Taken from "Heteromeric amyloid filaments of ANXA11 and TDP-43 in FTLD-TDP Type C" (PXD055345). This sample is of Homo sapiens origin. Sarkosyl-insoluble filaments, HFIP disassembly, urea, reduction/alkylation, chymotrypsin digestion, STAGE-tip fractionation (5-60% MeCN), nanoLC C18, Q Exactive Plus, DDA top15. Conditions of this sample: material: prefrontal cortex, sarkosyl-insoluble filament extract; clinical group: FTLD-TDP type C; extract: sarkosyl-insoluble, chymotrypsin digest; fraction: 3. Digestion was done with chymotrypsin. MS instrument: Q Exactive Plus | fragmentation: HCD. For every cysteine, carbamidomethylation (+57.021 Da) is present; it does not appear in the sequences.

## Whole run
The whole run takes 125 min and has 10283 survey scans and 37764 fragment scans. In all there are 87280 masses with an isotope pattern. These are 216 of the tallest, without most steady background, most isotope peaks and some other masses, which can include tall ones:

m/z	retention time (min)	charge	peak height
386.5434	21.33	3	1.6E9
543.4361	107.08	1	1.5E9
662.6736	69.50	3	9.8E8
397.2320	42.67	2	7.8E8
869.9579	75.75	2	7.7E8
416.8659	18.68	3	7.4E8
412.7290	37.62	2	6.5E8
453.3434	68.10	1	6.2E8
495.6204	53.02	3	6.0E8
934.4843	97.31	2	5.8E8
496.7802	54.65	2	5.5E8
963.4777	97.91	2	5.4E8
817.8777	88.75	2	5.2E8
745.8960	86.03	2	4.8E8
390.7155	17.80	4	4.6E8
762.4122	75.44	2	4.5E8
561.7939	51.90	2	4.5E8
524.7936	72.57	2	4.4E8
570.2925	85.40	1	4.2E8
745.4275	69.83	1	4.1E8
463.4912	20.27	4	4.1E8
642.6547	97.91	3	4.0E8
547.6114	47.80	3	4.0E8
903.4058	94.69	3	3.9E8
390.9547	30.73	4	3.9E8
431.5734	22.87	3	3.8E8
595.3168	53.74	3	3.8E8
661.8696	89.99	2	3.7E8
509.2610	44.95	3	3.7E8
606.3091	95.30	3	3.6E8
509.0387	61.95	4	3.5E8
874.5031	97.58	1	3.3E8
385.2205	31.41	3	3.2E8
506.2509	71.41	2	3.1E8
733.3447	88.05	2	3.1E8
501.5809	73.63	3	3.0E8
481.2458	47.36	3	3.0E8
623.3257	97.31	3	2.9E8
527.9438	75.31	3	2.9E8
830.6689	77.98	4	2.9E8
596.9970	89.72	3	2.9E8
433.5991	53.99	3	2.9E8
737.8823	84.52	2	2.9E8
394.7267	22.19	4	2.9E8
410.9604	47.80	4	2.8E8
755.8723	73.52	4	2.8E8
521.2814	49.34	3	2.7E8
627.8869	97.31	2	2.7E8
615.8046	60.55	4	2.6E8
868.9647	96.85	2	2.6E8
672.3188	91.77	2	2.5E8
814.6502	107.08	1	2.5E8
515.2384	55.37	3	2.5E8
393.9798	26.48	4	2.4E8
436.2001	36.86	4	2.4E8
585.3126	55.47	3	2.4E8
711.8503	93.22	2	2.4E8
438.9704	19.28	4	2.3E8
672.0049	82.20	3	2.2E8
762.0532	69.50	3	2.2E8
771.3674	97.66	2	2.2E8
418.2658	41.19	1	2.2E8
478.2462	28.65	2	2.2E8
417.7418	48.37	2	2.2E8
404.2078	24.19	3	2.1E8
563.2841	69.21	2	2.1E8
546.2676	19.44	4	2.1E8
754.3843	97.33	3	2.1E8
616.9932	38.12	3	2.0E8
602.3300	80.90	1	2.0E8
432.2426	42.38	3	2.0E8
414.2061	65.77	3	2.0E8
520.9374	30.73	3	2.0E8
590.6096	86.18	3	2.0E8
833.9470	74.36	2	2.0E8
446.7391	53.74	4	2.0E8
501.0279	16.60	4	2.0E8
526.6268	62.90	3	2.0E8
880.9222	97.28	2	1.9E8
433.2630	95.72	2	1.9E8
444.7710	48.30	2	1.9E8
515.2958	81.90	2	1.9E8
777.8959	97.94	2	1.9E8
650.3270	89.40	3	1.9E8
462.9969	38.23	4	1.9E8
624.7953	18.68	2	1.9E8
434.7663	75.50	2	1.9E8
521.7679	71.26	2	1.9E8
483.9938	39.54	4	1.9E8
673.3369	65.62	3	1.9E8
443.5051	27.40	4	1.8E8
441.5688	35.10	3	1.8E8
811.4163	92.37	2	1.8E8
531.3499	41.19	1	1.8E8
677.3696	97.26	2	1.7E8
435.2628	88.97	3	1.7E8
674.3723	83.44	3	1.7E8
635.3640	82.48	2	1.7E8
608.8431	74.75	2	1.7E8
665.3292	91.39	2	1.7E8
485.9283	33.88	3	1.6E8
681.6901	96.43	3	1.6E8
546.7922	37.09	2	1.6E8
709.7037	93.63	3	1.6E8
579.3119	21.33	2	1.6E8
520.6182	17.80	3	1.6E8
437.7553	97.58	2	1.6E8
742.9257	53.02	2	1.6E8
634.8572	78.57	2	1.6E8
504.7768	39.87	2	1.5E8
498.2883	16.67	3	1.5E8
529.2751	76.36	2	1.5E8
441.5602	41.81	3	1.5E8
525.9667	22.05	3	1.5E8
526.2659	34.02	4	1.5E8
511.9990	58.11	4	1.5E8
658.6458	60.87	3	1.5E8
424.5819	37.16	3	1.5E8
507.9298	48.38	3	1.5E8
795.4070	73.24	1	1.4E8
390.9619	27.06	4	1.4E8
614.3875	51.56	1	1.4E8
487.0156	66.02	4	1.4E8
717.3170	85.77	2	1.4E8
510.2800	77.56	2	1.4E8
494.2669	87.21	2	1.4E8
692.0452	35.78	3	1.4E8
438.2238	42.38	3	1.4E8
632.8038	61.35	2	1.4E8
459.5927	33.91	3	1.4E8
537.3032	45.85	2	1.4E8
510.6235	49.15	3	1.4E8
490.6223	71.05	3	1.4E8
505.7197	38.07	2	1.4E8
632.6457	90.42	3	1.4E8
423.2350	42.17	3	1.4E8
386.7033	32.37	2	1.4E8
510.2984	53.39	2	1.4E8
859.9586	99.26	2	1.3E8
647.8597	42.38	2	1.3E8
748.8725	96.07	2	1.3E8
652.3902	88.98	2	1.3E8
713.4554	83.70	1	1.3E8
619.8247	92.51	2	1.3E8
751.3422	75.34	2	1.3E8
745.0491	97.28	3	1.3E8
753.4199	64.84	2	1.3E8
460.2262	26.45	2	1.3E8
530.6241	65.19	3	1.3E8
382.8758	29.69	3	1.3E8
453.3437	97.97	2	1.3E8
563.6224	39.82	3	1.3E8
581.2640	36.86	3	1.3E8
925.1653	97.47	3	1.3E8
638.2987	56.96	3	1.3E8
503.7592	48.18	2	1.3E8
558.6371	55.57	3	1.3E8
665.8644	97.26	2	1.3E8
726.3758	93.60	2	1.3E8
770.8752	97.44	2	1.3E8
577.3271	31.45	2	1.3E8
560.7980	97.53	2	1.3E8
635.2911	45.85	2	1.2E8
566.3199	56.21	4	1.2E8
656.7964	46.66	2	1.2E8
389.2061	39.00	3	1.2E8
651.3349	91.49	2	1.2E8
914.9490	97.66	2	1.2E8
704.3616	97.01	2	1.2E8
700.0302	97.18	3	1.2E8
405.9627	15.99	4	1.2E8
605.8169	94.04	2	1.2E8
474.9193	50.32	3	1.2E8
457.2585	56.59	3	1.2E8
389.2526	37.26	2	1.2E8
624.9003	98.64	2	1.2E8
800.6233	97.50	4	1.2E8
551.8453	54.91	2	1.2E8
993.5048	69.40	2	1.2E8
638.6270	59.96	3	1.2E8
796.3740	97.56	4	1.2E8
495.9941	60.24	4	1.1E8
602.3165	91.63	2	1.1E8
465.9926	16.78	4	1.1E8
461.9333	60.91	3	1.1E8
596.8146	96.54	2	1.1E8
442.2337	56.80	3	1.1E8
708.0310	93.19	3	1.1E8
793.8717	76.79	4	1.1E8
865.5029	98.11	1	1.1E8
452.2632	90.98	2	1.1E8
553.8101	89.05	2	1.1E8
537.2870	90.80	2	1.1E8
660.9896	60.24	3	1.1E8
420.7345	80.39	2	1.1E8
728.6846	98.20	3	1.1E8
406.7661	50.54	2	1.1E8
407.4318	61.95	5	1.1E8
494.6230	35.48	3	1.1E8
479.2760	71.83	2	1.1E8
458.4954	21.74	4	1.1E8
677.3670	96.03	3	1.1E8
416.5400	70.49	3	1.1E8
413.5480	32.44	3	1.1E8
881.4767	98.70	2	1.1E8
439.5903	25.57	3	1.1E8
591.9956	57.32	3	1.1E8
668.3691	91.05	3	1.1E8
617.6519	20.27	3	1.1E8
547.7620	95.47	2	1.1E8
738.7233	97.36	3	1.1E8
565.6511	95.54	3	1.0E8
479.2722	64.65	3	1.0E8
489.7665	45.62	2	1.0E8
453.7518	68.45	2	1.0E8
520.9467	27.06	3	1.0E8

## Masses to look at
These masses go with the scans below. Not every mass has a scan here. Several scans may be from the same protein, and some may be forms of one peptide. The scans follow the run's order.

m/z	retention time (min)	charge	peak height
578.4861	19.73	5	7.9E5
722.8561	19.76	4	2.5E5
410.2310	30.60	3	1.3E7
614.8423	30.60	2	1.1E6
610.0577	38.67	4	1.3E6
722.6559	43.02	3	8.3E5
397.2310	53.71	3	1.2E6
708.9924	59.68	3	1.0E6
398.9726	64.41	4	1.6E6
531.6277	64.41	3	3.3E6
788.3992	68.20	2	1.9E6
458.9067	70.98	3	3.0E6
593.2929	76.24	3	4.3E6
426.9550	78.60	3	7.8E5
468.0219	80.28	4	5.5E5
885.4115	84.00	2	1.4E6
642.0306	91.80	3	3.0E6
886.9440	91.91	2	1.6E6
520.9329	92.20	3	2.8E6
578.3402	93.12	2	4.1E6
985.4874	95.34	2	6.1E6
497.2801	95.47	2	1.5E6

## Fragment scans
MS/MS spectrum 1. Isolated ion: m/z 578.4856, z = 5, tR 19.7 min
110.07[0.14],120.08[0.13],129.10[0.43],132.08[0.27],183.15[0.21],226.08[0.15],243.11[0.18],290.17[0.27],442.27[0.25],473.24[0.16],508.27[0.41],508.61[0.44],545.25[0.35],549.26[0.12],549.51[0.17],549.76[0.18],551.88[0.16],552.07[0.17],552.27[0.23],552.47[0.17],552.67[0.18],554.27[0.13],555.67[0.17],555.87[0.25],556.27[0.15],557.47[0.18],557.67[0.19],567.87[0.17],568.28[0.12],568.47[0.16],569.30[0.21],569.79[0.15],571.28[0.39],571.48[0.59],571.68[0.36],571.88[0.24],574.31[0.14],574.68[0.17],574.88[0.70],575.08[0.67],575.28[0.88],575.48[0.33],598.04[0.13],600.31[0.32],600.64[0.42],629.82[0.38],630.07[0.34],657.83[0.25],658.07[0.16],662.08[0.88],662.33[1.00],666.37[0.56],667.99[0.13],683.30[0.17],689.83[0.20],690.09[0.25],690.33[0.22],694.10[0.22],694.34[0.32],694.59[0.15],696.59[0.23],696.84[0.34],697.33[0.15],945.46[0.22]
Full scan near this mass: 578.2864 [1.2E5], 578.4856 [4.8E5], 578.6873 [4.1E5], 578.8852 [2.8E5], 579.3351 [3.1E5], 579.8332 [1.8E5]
Proposed peptide: NQEKRSGSSDFEARNKCQVSHGRPL with an M+1 precursor (prob. 0.90)
Source protein: Peroxisomal acyl-coenzyme A oxidase 3 (ACOX3, O15254)
Fragment ions:
442.27: y4
290.17: y5^2
666.37: y6
508.27: y13^3
600.31: y15^3
243.11: b2
545.25: b10^2
683.30: b12^2
226.08: b2-NH3
574.68: prec-H2O^5
574.88: prec-NH3^5
110.07: imm(H)
120.08: imm(F)
508.61: y13^3 isotope
575.08: prec-NH3^5 isotope
575.28: prec-NH3^5 2nd isotope
575.48: prec-NH3^5 3rd isotope

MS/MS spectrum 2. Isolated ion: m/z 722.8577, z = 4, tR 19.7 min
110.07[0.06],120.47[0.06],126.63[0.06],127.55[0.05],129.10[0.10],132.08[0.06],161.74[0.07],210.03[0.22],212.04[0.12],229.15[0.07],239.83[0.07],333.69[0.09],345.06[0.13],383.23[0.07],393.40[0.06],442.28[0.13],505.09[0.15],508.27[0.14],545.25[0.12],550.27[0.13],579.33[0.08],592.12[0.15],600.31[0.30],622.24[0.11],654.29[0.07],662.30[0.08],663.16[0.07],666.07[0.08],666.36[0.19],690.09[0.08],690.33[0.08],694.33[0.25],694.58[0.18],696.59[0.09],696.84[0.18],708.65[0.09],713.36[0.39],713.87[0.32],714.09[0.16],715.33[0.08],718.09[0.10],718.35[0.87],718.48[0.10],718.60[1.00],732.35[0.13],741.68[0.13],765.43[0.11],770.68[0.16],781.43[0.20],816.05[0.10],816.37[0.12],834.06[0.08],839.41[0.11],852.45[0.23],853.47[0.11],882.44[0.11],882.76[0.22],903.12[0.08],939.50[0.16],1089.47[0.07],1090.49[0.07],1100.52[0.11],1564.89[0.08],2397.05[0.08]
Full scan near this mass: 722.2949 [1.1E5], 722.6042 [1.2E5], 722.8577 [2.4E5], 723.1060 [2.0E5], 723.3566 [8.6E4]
Proposed peptide: NQEKRSGSSDFEARNKCQVSHGRPL with an M+1 precursor (prob. 0.90)
Source protein: Peroxisomal acyl-coenzyme A oxidase 3 (ACOX3, O15254)
Fragment ions:
229.15: y2
442.28: y4
579.33: y5
666.36: y6
333.69: y6^2
765.43: y7
383.23: y7^2
508.27: y13^3
600.31: y15^3
882.44: y23^3
1089.47: b10
545.25: b10^2
816.05: b21^3
718.09: prec-H2O^4
718.35: prec-NH3^4
110.07: imm(H)
718.60: prec-NH3^4 isotope

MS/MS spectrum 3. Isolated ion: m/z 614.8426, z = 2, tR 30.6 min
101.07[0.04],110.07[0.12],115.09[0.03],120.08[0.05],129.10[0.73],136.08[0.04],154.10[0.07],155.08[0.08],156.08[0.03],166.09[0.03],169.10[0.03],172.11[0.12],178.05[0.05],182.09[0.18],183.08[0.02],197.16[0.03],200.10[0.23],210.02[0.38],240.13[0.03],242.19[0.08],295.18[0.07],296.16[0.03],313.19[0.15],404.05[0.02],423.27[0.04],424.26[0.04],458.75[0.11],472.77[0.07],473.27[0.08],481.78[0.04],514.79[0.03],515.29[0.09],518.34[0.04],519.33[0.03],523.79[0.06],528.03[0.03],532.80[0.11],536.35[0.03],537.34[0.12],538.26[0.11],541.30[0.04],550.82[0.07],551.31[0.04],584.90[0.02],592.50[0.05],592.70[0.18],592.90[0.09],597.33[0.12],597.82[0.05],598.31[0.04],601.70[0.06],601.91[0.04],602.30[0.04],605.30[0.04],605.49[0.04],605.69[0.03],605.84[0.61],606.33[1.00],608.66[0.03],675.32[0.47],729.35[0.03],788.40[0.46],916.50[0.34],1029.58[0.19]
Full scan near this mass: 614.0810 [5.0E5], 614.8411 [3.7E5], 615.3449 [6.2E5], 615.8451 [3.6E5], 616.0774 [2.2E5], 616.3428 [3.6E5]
Proposed peptide: QAIKIHRDTF (prob. 0.99)
Source protein: WASH complex subunit 4 (WASHC4, Q2M389)
Fragment ions:
166.09: y1
538.26: y4
675.32: y5
788.40: y6
916.50: y7
458.75: y7^2
1029.58: y8
515.29: y8^2
550.82: y9^2
200.10: b2
313.19: b3
424.26: b7^2
481.78: b8^2
182.09: b2-H2O
183.08: b2-NH3
295.18: b3-H2O
296.16: b3-NH3
423.27: b4-H2O
536.35: b5-H2O
537.34: b5-NH3
472.77: b8-H2O^2
473.27: b8-NH3^2
523.79: b9-NH3^2
101.07: a1
172.11: a2
605.84: prec-H2O^2
606.33: prec-NH3^2
242.19: internal-IK
110.07: imm(H)
120.08: imm(F)

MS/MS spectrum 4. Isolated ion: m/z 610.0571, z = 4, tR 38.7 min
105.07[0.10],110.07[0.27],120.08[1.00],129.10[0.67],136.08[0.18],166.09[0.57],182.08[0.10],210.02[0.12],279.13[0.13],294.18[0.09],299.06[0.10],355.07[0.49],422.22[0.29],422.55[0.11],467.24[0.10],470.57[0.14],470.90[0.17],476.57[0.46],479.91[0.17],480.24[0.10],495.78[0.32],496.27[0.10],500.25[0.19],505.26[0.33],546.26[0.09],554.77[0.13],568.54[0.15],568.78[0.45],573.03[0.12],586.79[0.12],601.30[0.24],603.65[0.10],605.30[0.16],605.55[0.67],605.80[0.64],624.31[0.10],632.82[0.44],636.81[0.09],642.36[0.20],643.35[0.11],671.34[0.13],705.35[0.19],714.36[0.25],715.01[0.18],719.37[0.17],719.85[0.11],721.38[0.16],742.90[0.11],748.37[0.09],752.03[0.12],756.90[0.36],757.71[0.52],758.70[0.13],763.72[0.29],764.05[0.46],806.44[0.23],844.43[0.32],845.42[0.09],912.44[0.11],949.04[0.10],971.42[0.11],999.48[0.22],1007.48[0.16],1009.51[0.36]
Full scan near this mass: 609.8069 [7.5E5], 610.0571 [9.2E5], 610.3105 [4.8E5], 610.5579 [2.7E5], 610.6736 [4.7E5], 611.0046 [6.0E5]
Proposed peptide: REIKDQNDHKYPFDRAEKF with an M+1 precursor (prob. 0.90)
Source protein: WASH complex subunit 4 (WASHC4, Q2M389)
Fragment ions:
166.09: y1
294.18: y2
1009.51: y8
505.26: y8^2
586.79: y9^2
719.37: y11^2
479.91: y11^3
642.36: b5
999.48: b8
500.25: b8^2
568.78: b9^2
632.82: b10^2
422.22: b10^3
714.36: b11^2
476.57: b11^3
715.01: b17^3
757.71: b18^3
624.31: b10-NH3^2
705.35: b11-H2O^2
605.30: prec-H2O^4
605.55: prec-NH3^4
110.07: imm(H)
120.08: imm(F)
136.08: imm(Y)
605.80: prec-NH3^4 isotope

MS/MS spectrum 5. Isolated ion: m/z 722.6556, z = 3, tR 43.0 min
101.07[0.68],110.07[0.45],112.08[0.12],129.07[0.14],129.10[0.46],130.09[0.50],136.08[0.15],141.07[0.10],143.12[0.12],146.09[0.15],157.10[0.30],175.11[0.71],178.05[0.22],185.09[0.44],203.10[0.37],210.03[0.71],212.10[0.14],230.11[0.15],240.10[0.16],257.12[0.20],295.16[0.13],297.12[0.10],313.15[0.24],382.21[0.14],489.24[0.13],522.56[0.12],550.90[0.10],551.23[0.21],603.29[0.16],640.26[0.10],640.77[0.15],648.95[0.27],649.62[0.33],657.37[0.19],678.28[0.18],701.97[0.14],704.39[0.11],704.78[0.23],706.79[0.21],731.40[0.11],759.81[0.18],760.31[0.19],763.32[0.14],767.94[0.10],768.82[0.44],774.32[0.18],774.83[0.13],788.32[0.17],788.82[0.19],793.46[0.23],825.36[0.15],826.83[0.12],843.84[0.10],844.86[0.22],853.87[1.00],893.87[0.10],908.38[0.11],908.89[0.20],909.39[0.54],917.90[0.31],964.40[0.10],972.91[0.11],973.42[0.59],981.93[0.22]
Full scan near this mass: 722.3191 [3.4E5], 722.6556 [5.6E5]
Proposed peptide: TTQQGIQECREACGGHGYL with an M+1 precursor (prob. 0.99)
Source protein: Peroxisomal acyl-coenzyme A oxidase 3 (ACOX3, O15254)
Fragment ions:
295.16: y2
489.24: y4
603.29: y6
763.32: y7
640.26: y11^2
704.78: y12^2
768.82: y13^2
825.36: y14^2
853.87: y15^2
917.90: y16^2
981.93: y17^2
203.10: b2
759.81: y13-H2O^2
760.31: y13-NH3^2
844.86: y15-H2O^2
908.89: y16-H2O^2
909.39: y16-NH3^2
973.42: y17-NH3^2
185.09: b2-H2O
313.15: b3-H2O
175.11: a2
212.10: internal-TQ-H2O
230.11: internal-TQ
257.12: internal-QQ
101.07: imm(Q)
110.07: imm(H)
136.08: imm(Y)
640.77: y11^2 isotope

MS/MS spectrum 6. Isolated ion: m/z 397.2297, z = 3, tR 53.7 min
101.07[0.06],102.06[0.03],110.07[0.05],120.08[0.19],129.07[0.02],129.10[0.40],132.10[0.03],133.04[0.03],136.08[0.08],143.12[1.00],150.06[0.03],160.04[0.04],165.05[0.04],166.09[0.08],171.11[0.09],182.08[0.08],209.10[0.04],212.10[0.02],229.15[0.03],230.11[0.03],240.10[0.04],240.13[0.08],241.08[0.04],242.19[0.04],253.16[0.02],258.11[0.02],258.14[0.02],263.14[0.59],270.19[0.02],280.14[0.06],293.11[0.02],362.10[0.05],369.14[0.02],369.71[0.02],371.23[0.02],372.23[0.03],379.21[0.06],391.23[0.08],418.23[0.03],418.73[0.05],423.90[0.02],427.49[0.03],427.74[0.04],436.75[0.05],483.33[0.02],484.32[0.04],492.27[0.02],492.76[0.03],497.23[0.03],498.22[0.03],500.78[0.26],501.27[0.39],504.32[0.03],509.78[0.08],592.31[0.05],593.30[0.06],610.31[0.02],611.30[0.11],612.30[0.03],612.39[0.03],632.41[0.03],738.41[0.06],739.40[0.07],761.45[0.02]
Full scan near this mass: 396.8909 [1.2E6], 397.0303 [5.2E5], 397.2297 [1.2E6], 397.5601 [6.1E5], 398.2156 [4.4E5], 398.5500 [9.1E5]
Proposed peptide: GIQEEKLKPF with an M+1 precursor (prob. 0.90)
Source protein: WASH complex subunit 4 (WASHC4, Q2M389)
Fragment ions:
166.09: y1
263.14: y2
391.23: y3
504.32: y4
632.41: y5
761.45: y6
509.78: y8^2
171.11: b2
372.23: y6-H2O^2
436.75: y7-H2O^2
500.78: y8-H2O^2
501.27: y8-NH3^2
143.12: a2
230.11: internal-QE-CO
240.10: internal-QE-H2O
240.13: internal-EK-H2O
242.19: internal-KL
258.11: internal-QE
258.14: internal-EK
371.23: internal-EKL
101.07: imm(Q)
102.06: imm(E)
120.08: imm(F)

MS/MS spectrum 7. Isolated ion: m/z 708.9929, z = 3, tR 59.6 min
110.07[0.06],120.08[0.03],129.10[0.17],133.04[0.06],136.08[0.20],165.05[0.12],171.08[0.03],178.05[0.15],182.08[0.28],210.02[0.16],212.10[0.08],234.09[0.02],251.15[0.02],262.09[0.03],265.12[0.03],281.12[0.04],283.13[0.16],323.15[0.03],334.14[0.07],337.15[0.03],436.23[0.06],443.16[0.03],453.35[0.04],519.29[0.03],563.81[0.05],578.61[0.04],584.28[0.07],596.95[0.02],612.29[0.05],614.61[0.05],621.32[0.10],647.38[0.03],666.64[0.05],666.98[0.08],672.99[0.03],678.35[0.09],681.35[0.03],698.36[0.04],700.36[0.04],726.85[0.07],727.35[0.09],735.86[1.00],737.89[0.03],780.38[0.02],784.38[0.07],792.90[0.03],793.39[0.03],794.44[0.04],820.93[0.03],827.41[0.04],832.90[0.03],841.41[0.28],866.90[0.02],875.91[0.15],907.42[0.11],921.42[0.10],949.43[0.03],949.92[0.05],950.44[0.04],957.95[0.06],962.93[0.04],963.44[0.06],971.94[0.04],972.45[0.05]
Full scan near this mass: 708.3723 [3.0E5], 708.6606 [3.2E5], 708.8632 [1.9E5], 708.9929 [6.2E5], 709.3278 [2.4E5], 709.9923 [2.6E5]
Proposed peptide: AMNRLGVLRDDNDPNCTY with an M+1 precursor (prob. 0.90)
Source protein: Peroxisomal acyl-coenzyme A oxidase 3 (ACOX3, O15254)
Fragment ions:
182.08: y1
283.13: y2
443.16: y3
563.81: b10^2
621.32: b11^2
678.35: b12^2
735.86: b13^2
784.38: b14^2
841.41: b15^2
921.42: b16^2
971.94: b17^2
265.12: y2-H2O
726.85: b13-H2O^2
727.35: b13-NH3^2
832.90: b15-NH3^2
962.93: b17-H2O^2
963.44: b17-NH3^2
212.10: internal-PN
234.09: internal-CT-CO
262.09: internal-CT
133.04: imm(C(cam))
136.08: imm(Y)

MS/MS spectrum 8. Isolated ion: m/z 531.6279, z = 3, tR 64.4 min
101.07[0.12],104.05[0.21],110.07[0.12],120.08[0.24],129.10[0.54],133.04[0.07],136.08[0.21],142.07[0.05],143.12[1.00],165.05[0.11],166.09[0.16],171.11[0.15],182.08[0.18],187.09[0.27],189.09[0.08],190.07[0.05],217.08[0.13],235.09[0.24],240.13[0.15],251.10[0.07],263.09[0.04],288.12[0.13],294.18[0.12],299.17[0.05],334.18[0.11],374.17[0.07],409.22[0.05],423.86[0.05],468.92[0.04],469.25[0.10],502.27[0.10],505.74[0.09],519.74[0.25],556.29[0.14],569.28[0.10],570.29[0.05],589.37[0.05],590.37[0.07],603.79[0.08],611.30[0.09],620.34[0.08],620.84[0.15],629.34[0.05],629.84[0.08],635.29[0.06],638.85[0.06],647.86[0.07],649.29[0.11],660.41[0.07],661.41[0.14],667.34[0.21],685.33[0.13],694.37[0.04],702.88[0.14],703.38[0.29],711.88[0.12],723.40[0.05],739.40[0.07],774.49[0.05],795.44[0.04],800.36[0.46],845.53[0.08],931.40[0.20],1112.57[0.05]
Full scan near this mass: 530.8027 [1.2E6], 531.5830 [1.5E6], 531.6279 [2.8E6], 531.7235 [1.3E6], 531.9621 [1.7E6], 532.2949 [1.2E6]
Proposed peptide: GIQEEKLKPFEKF (prob. 0.99)
Source protein: WASH complex subunit 4 (WASHC4, Q2M389)
Fragment ions:
166.09: y1
294.18: y2
570.29: y4
667.34: y5
334.18: y5^2
795.44: y6
647.86: y10^2
711.88: y11^2
171.11: b2
299.17: b3
638.85: y10-H2O^2
702.88: y11-H2O^2
703.38: y11-NH3^2
143.12: a2
374.17: internal-PFE
502.27: internal-KPFE
101.07: imm(Q)
120.08: imm(F)

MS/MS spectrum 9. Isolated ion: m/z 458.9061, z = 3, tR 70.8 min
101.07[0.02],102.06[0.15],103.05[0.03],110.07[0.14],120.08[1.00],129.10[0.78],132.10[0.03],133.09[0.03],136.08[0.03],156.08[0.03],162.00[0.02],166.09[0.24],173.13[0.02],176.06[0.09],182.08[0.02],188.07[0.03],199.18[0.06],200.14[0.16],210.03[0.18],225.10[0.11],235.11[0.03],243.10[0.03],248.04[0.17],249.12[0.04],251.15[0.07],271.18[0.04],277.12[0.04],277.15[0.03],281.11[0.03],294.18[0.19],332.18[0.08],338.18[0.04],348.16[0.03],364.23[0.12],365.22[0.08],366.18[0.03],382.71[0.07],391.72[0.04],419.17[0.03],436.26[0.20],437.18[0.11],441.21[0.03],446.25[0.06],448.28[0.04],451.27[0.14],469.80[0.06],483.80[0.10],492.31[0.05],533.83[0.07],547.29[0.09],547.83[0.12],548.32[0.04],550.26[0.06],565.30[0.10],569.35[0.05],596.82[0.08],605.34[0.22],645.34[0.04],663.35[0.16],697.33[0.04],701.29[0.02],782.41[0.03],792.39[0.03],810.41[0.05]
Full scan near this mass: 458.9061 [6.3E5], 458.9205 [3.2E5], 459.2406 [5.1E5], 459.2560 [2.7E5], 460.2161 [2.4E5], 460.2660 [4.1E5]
Proposed peptide: IIHSPDFEAAKF (prob. 0.99)
Source protein: Peroxisomal acyl-coenzyme A oxidase 3 (ACOX3, O15254)
Fragment ions:
166.09: y1
294.18: y2
365.22: y3
436.26: y4
565.30: y5
364.23: b3
451.27: b4
548.32: b5
663.35: b6
332.18: b6^2
810.41: b7
277.15: y2-NH3
547.29: y5-H2O
645.34: b6-H2O
199.18: a2
200.14: internal-AK
225.10: internal-HS
249.12: internal-FE-CO
251.15: internal-IH
271.18: internal-AAK
277.12: internal-FE
338.18: internal-IHS
348.16: internal-FEA
437.18: internal-HSPD
102.06: imm(E)
110.07: imm(H)
120.08: imm(F)

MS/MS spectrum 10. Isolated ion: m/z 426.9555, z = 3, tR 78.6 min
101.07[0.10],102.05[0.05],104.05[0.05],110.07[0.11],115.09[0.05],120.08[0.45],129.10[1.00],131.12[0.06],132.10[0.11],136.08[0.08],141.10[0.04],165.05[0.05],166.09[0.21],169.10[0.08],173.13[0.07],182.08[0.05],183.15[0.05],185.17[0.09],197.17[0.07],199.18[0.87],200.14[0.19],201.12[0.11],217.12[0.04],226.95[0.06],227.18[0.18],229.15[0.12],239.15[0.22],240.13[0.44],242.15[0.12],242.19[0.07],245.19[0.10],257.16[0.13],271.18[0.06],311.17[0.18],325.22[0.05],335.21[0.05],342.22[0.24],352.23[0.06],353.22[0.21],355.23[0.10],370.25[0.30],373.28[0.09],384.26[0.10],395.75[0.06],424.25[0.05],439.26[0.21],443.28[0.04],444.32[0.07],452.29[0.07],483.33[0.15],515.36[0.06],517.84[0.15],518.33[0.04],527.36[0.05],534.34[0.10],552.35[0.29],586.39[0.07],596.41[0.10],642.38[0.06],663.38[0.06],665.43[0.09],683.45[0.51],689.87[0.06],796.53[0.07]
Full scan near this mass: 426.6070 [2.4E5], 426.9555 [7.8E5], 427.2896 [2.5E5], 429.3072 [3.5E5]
Proposed peptide: LIQKIPAAAKLL (prob. 0.99)
Source protein: WASH complex subunit 4 (WASHC4, Q2M389)
Fragment ions:
132.10: y1
245.19: y2
373.28: y3
444.32: y4
515.36: y5
586.39: y6
683.45: y7
342.22: y7^2
796.53: y8
227.18: b2
355.23: b3
483.33: b4
596.41: b5
517.84: b10^2
518.33: y10-NH3^2
199.18: a2
240.13: internal-PAA
271.18: internal-AAK
311.17: internal-PAAA
353.22: internal-IPAA
370.25: internal-IQK
384.26: internal-AAKL
439.26: internal-PAAAK
552.35: internal-PAAAKL
101.07: imm(Q)

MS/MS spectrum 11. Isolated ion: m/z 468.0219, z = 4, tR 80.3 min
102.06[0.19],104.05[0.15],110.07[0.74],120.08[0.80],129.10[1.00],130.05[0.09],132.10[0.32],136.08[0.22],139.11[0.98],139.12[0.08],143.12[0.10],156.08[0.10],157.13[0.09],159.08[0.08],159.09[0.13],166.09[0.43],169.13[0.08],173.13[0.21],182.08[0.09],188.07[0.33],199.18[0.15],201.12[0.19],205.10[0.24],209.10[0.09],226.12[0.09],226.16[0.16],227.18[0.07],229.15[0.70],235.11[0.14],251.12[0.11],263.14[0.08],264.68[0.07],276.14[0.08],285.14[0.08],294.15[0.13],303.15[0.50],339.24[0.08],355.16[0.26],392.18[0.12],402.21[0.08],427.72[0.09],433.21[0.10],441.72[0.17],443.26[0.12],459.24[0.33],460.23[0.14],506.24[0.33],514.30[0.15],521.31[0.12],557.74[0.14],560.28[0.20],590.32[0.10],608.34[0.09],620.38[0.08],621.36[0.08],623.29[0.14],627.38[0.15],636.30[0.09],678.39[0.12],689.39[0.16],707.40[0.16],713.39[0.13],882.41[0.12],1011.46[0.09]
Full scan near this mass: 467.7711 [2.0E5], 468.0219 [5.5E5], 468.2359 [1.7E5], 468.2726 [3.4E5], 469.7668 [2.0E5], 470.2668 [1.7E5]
Proposed peptide: ISNKIAPKIIETTGVHF with an M+1 precursor (prob. 0.99)
Source protein: WASH complex subunit 4 (WASHC4, Q2M389)
Fragment ions:
166.09: y1
303.15: y2
402.21: y3
459.24: y4
560.28: y5
201.12: b2
443.26: b4
627.38: b6
285.14: y2-H2O
707.40: b7-NH3
173.13: a2
294.15: internal-GVH
339.24: internal-PKI
102.06: imm(E)
110.07: imm(H)
120.08: imm(F)

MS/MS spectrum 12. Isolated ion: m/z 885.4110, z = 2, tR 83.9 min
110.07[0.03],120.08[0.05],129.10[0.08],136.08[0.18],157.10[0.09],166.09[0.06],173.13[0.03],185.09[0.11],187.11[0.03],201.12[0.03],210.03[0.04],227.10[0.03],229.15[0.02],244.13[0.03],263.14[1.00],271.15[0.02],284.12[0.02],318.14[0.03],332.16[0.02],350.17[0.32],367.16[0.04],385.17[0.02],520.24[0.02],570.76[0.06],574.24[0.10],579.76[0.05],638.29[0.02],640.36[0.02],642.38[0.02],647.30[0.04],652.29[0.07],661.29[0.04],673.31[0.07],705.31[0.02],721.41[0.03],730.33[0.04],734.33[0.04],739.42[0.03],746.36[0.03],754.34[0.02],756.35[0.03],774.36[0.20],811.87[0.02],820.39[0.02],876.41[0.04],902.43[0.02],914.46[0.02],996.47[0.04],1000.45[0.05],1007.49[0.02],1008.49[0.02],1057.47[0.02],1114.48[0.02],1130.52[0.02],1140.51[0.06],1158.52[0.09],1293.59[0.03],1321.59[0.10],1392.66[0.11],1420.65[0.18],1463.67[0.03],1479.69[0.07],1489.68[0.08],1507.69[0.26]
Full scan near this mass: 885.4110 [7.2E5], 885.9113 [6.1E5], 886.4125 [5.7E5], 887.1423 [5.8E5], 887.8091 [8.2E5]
Proposed peptide: NRMGDVTPEGTYVSPF (prob. 0.99)
Source protein: Peroxisomal acyl-coenzyme A oxidase 3 (ACOX3, O15254)
Fragment ions:
166.09: y1
263.14: y2
350.17: y3
996.47: y9
271.15: b2
574.24: b5
673.31: b6
774.36: b7
1000.45: b9
1057.47: b10
1158.52: b11
579.76: b11^2
1321.59: b12
661.29: b12^2
1420.65: b13
1507.69: b14
754.34: b14^2
332.16: y3-H2O
1293.59: y12-H2O
520.24: b10-H2O^2
1140.51: b11-H2O
570.76: b11-H2O^2
652.29: b12-H2O^2
1489.68: b14-H2O
746.36: a7
1130.52: a11
1392.66: a13
1479.69: a14
876.41: prec-H2O^2
157.10: internal-SP-CO
173.13: internal-VT-CO
185.09: internal-SP
187.11: internal-VS
201.12: internal-VT
227.10: internal-PE
284.12: internal-PEG
385.17: internal-TPEG
647.30: internal-PEGTYV
120.08: imm(F)
136.08: imm(Y)

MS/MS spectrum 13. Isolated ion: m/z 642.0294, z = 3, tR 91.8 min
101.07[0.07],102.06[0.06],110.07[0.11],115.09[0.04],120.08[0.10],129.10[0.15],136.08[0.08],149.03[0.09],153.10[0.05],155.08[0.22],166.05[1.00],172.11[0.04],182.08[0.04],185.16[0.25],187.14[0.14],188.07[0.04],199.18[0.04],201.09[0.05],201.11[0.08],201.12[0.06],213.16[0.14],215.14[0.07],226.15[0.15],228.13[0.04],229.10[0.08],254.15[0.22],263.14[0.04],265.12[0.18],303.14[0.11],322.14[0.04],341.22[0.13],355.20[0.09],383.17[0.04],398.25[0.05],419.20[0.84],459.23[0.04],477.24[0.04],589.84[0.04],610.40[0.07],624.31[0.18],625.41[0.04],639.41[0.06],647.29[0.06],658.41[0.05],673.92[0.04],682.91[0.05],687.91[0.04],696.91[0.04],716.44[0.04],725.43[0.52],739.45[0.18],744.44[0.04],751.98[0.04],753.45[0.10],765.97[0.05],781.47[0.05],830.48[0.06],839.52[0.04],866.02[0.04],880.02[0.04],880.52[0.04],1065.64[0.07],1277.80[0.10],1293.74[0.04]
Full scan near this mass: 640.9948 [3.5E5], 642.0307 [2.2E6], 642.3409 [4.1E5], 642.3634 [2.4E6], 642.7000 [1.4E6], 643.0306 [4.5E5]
Proposed peptide: IVQIRDPKTLLPMPGVM[+15.9949] (prob. 0.99)
Source protein: Peroxisomal acyl-coenzyme A oxidase 3 (ACOX3, O15254)
Fragment ions:
166.05: y1
265.12: y2
322.14: y3
419.20: y4
647.29: y6
213.16: b2
341.22: b3
610.40: b5
725.43: b6
1277.80: b11
639.41: b11^2
753.45: b13^2
830.48: b15^2
880.02: b16^2
102.06: y1-CH4SO
201.12: y2-CH4SO
355.20: y4-CH4SO
744.44: b13-H2O^2
185.16: a2
155.08: internal-PG
187.14: internal-TL-CO
201.11: internal-PM-CO
215.14: internal-TL
226.15: internal-PK
228.13: internal-VQ
229.10: internal-PM
254.15: internal-PGV
383.17: internal-PMPG
398.25: internal-QIR
101.07: imm(Q)
880.52: b16^2 isotope

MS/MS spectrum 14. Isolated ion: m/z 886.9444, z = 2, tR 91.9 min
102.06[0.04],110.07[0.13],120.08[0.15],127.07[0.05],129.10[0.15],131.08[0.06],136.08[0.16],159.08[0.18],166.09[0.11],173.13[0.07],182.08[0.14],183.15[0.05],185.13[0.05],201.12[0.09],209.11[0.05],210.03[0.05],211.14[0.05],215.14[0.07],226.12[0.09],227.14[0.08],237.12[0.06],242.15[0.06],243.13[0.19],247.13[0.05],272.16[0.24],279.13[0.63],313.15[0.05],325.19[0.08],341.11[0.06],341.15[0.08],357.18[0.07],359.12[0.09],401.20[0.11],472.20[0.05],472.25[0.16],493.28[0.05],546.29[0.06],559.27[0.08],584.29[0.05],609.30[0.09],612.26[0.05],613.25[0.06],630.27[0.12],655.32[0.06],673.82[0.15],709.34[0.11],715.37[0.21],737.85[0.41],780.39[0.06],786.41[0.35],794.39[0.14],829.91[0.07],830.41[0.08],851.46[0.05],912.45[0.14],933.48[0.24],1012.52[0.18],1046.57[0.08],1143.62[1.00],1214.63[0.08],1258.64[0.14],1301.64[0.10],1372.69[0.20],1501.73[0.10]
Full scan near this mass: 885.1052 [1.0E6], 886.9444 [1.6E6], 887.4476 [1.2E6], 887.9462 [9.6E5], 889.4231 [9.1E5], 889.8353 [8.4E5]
Proposed peptide: SALENDPLFARSPGADL (prob. 0.99)
Source protein: Peroxisomal acyl-coenzyme A oxidase 3 (ACOX3, O15254)
Fragment ions:
247.13: y2
559.27: y6
715.37: y7
786.41: y8
933.48: y9
1046.57: y10
1143.62: y11
1258.64: y12
1372.69: y13
1501.73: y14
159.08: b2
272.16: b3
401.20: b4
630.27: b6
1214.63: b11
1301.64: b12
357.18: y4-H2O
612.26: b6-H2O
613.25: b6-NH3
131.08: a2
183.15: internal-PL-CO
185.13: internal-AL
211.14: internal-PL
215.14: internal-LE-CO
226.12: internal-PGA
243.13: internal-LE
341.11: internal-END-H2O
341.15: internal-PGAD
359.12: internal-END
472.20: internal-LEND
102.06: imm(E)
120.08: imm(F)

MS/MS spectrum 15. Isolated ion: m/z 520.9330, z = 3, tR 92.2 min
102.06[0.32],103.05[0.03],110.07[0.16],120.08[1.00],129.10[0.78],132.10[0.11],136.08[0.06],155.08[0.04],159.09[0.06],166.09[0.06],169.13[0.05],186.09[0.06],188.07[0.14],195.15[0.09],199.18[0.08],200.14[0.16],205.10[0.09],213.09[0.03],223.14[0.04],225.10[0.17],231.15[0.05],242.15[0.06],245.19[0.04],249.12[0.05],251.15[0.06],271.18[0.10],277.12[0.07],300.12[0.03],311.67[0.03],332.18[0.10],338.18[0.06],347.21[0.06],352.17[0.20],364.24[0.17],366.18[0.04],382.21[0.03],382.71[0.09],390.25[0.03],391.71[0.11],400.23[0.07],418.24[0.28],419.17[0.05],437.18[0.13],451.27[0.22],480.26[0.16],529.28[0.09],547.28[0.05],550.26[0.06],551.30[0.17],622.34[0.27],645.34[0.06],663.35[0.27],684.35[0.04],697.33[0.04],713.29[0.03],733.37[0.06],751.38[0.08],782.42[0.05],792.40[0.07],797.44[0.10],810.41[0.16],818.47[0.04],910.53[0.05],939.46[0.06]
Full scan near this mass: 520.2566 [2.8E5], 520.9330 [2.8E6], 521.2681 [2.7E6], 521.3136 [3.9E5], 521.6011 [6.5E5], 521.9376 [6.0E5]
Relative to scan 9, the neutral mass is about 186.08 Da heavier. The peaks in common include scan 9's b3, b4, b6, b6^2 and b7. Moved by the same mass: scan 9's y1 to 352.17 (y2 here), y2 to 480.26 (y3 here), y3 to 551.30 (y4 here), y4 to 622.34 (y5 here), y5 to 751.38 (y6 here).
Proposed peptide: IIHSPDFEAAKFW (prob. 0.99)
Source protein: Peroxisomal acyl-coenzyme A oxidase 3 (ACOX3, O15254)
Fragment ions:
205.10: y1
352.17: y2
480.26: y3
551.30: y4
622.34: y5
311.67: y5^2
751.38: y6
364.24: b3
451.27: b4
663.35: b6
332.18: b6^2
810.41: b7
939.46: b8
733.37: y6-H2O
645.34: b6-H2O
792.40: b7-H2O
199.18: a2
782.42: a7
200.14: internal-AK
213.09: internal-PD
225.10: internal-HS
249.12: internal-FE-CO
251.15: internal-IH
271.18: internal-AAK
277.12: internal-FE
300.12: internal-SPD
338.18: internal-IHS
347.21: internal-AKF
418.24: internal-AAKF
437.18: internal-HSPD
102.06: imm(E)
110.07: imm(H)
120.08: imm(F)
159.09: imm(W)

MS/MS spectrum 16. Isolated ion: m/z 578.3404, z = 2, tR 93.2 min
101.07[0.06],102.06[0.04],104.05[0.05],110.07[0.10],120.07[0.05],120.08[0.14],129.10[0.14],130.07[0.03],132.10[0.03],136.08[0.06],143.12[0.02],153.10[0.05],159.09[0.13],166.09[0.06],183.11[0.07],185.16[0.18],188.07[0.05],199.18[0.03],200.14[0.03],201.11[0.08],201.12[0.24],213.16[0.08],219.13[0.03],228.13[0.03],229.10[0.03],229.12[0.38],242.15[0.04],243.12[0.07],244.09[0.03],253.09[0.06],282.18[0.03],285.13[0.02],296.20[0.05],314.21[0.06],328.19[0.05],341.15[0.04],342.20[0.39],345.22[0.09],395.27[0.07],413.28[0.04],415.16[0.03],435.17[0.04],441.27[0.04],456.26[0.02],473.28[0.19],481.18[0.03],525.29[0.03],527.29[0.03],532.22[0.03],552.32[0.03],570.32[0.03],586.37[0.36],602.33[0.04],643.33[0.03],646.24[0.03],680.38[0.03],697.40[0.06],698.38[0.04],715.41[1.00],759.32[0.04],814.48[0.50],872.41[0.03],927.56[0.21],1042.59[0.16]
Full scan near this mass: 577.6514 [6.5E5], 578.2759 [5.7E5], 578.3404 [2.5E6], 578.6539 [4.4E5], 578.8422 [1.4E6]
Proposed peptide: LDLVELQRGL (prob. 0.99)
Source protein: Peroxisomal acyl-coenzyme A oxidase 3 (ACOX3, O15254)
Fragment ions:
132.10: y1
345.22: y3
473.28: y4
586.37: y5
715.41: y6
814.48: y7
927.56: y8
1042.59: y9
229.12: b2
342.20: b3
441.27: b4
570.32: b5
456.26: y4-NH3
697.40: y6-H2O
698.38: y6-NH3
201.12: a2
314.21: a3
413.28: a4
185.16: internal-LV-CO
213.16: internal-LV
242.15: internal-LQ
328.19: internal-DLV
527.29: internal-ELQR
101.07: imm(Q)
102.06: imm(E)

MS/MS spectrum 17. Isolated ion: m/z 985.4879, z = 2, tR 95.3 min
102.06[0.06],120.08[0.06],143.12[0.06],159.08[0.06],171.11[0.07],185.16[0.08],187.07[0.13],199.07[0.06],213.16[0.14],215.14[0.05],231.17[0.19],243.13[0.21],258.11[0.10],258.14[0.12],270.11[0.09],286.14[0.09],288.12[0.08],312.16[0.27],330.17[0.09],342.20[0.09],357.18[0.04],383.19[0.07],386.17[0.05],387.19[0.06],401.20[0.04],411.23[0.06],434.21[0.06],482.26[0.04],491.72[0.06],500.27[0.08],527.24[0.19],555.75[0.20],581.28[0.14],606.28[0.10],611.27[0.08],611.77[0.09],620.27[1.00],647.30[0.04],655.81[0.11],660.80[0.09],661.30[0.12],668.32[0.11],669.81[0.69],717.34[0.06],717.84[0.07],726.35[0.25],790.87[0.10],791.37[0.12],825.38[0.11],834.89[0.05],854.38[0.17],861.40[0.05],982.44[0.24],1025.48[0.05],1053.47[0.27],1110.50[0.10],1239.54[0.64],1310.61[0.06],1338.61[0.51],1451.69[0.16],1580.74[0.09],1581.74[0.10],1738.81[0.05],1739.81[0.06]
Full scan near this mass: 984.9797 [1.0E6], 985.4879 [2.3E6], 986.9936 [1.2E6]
Proposed peptide: RGGYFSGEQAGEVLESAVL with an M+1 precursor (prob. 0.99)
Source protein: Peroxisomal acyl-coenzyme A oxidase 3 (ACOX3, O15254)
Fragment ions:
231.17: y2
434.21: b4
581.28: b5
668.32: b6
854.38: b8
982.44: b9
491.72: b9^2
1053.47: b10
527.24: b10^2
1110.50: b11
555.75: b11^2
1239.54: b12
620.27: b12^2
1338.61: b13
669.81: b13^2
1451.69: b14
726.35: b14^2
1580.74: b15
790.87: b15^2
1738.81: b17
213.16: y2-H2O
500.27: y5-H2O
611.27: b12-H2O^2
660.80: b13-H2O^2
717.34: b14-H2O^2
717.84: b14-NH3^2
825.38: b16-H2O^2
861.40: b17-NH3^2
1025.48: a10
1310.61: a13
143.12: internal-AV-CO
159.08: internal-SA
171.11: internal-AV
187.07: internal-GE
215.14: internal-LE-CO
243.13: internal-LE
258.11: internal-EQ
258.14: internal-SAV
270.11: internal-ESA-H2O
286.14: internal-GEV
288.12: internal-ESA
312.16: internal-LES-H2O
330.17: internal-LES
342.20: internal-EVL
357.18: internal-AGEV
386.17: internal-GEQA
387.19: internal-ESAV
401.20: internal-LESA
102.06: imm(E)
120.08: imm(F)
611.77: b12-H2O^2 isotope
661.30: b13-H2O^2 isotope
791.37: b15^2 isotope
1581.74: b15 isotope
1739.81: b17 isotope

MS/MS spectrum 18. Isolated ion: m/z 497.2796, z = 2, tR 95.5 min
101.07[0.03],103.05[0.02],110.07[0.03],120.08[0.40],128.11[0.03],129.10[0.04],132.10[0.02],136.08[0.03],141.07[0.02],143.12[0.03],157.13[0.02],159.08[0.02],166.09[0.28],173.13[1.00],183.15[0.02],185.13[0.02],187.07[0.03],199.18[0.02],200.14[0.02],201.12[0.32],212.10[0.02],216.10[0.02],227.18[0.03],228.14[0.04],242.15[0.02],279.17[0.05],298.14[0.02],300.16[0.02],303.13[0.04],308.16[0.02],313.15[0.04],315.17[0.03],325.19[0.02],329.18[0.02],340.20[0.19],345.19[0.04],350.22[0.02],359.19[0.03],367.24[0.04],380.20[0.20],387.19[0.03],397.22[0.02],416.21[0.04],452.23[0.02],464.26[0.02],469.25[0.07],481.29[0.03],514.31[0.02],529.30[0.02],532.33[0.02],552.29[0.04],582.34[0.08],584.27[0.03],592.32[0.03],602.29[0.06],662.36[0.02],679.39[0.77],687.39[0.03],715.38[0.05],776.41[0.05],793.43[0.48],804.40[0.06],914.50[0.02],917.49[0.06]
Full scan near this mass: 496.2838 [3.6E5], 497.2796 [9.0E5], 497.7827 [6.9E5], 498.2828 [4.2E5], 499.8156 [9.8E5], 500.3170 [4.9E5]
Proposed peptide: SLNPIRFF (prob. 0.99)
Source protein: WASH complex subunit 4 (WASHC4, Q2M389)
Fragment ions:
166.09: y1
313.15: y2
469.25: y3
582.34: y4
679.39: y5
340.20: y5^2
793.43: y6
397.22: y6^2
201.12: b2
315.17: b3
452.23: y3-NH3
662.36: y5-NH3
776.41: y6-NH3
298.14: b3-NH3
173.13: a2
200.14: internal-LN-CO
212.10: internal-NP
228.14: internal-LN
325.19: internal-LNP
367.24: internal-PIR
481.29: internal-NPIR
514.31: internal-PIRF
120.08: imm(F)

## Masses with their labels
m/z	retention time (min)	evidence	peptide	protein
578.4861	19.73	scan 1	NQEKRSGSSDFEARNKCQVSHGRPL with an M+1 precursor	ACOX3
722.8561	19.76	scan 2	NQEKRSGSSDFEARNKCQVSHGRPL with an M+1 precursor	ACOX3
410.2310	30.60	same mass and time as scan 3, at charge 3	QAIKIHRDTF	WASHC4
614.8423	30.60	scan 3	QAIKIHRDTF	WASHC4
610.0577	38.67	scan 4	REIKDQNDHKYPFDRAEKF with an M+1 precursor	WASHC4
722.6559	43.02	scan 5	TTQQGIQECREACGGHGYL with an M+1 precursor	ACOX3
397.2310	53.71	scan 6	GIQEEKLKPF with an M+1 precursor	WASHC4
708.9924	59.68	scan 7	AMNRLGVLRDDNDPNCTY with an M+1 precursor	ACOX3
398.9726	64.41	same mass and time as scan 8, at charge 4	GIQEEKLKPFEKF	WASHC4
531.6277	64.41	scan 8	GIQEEKLKPFEKF	WASHC4
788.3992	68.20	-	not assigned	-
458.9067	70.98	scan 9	IIHSPDFEAAKF	ACOX3
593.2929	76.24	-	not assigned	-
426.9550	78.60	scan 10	LIQKIPAAAKLL	WASHC4
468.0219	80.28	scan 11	ISNKIAPKIIETTGVHF with an M+1 precursor	WASHC4
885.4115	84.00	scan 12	NRMGDVTPEGTYVSPF	ACOX3
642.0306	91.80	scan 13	IVQIRDPKTLLPMPGVM[+15.9949]	ACOX3
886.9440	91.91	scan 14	SALENDPLFARSPGADL	ACOX3
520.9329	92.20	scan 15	IIHSPDFEAAKFW	ACOX3
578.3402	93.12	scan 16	LDLVELQRGL	ACOX3
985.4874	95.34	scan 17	RGGYFSGEQAGEVLESAVL with an M+1 precursor	ACOX3
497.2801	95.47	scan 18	SLNPIRFF	WASHC4

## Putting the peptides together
- Scans 1, 2, 5, 7, 9, 12, 13, 14, 15, 16 and 17: 10 peptides of Peroxisomal acyl-coenzyme A oxidase 3 (ACOX3, O15254). These scans cover residues 53-69, 184-196, 227-243, 275-290, 375-384, 414-450, 534-558 and 609-627 of its 700 residues.
- Scans 3, 4, 6, 8, 10, 11 and 18: 7 peptides of WASH complex subunit 4 (WASHC4, Q2M389). These scans cover residues 170-186, 235-247, 364-375, 381-390, 712-719 and 874-892 of its 1173 residues.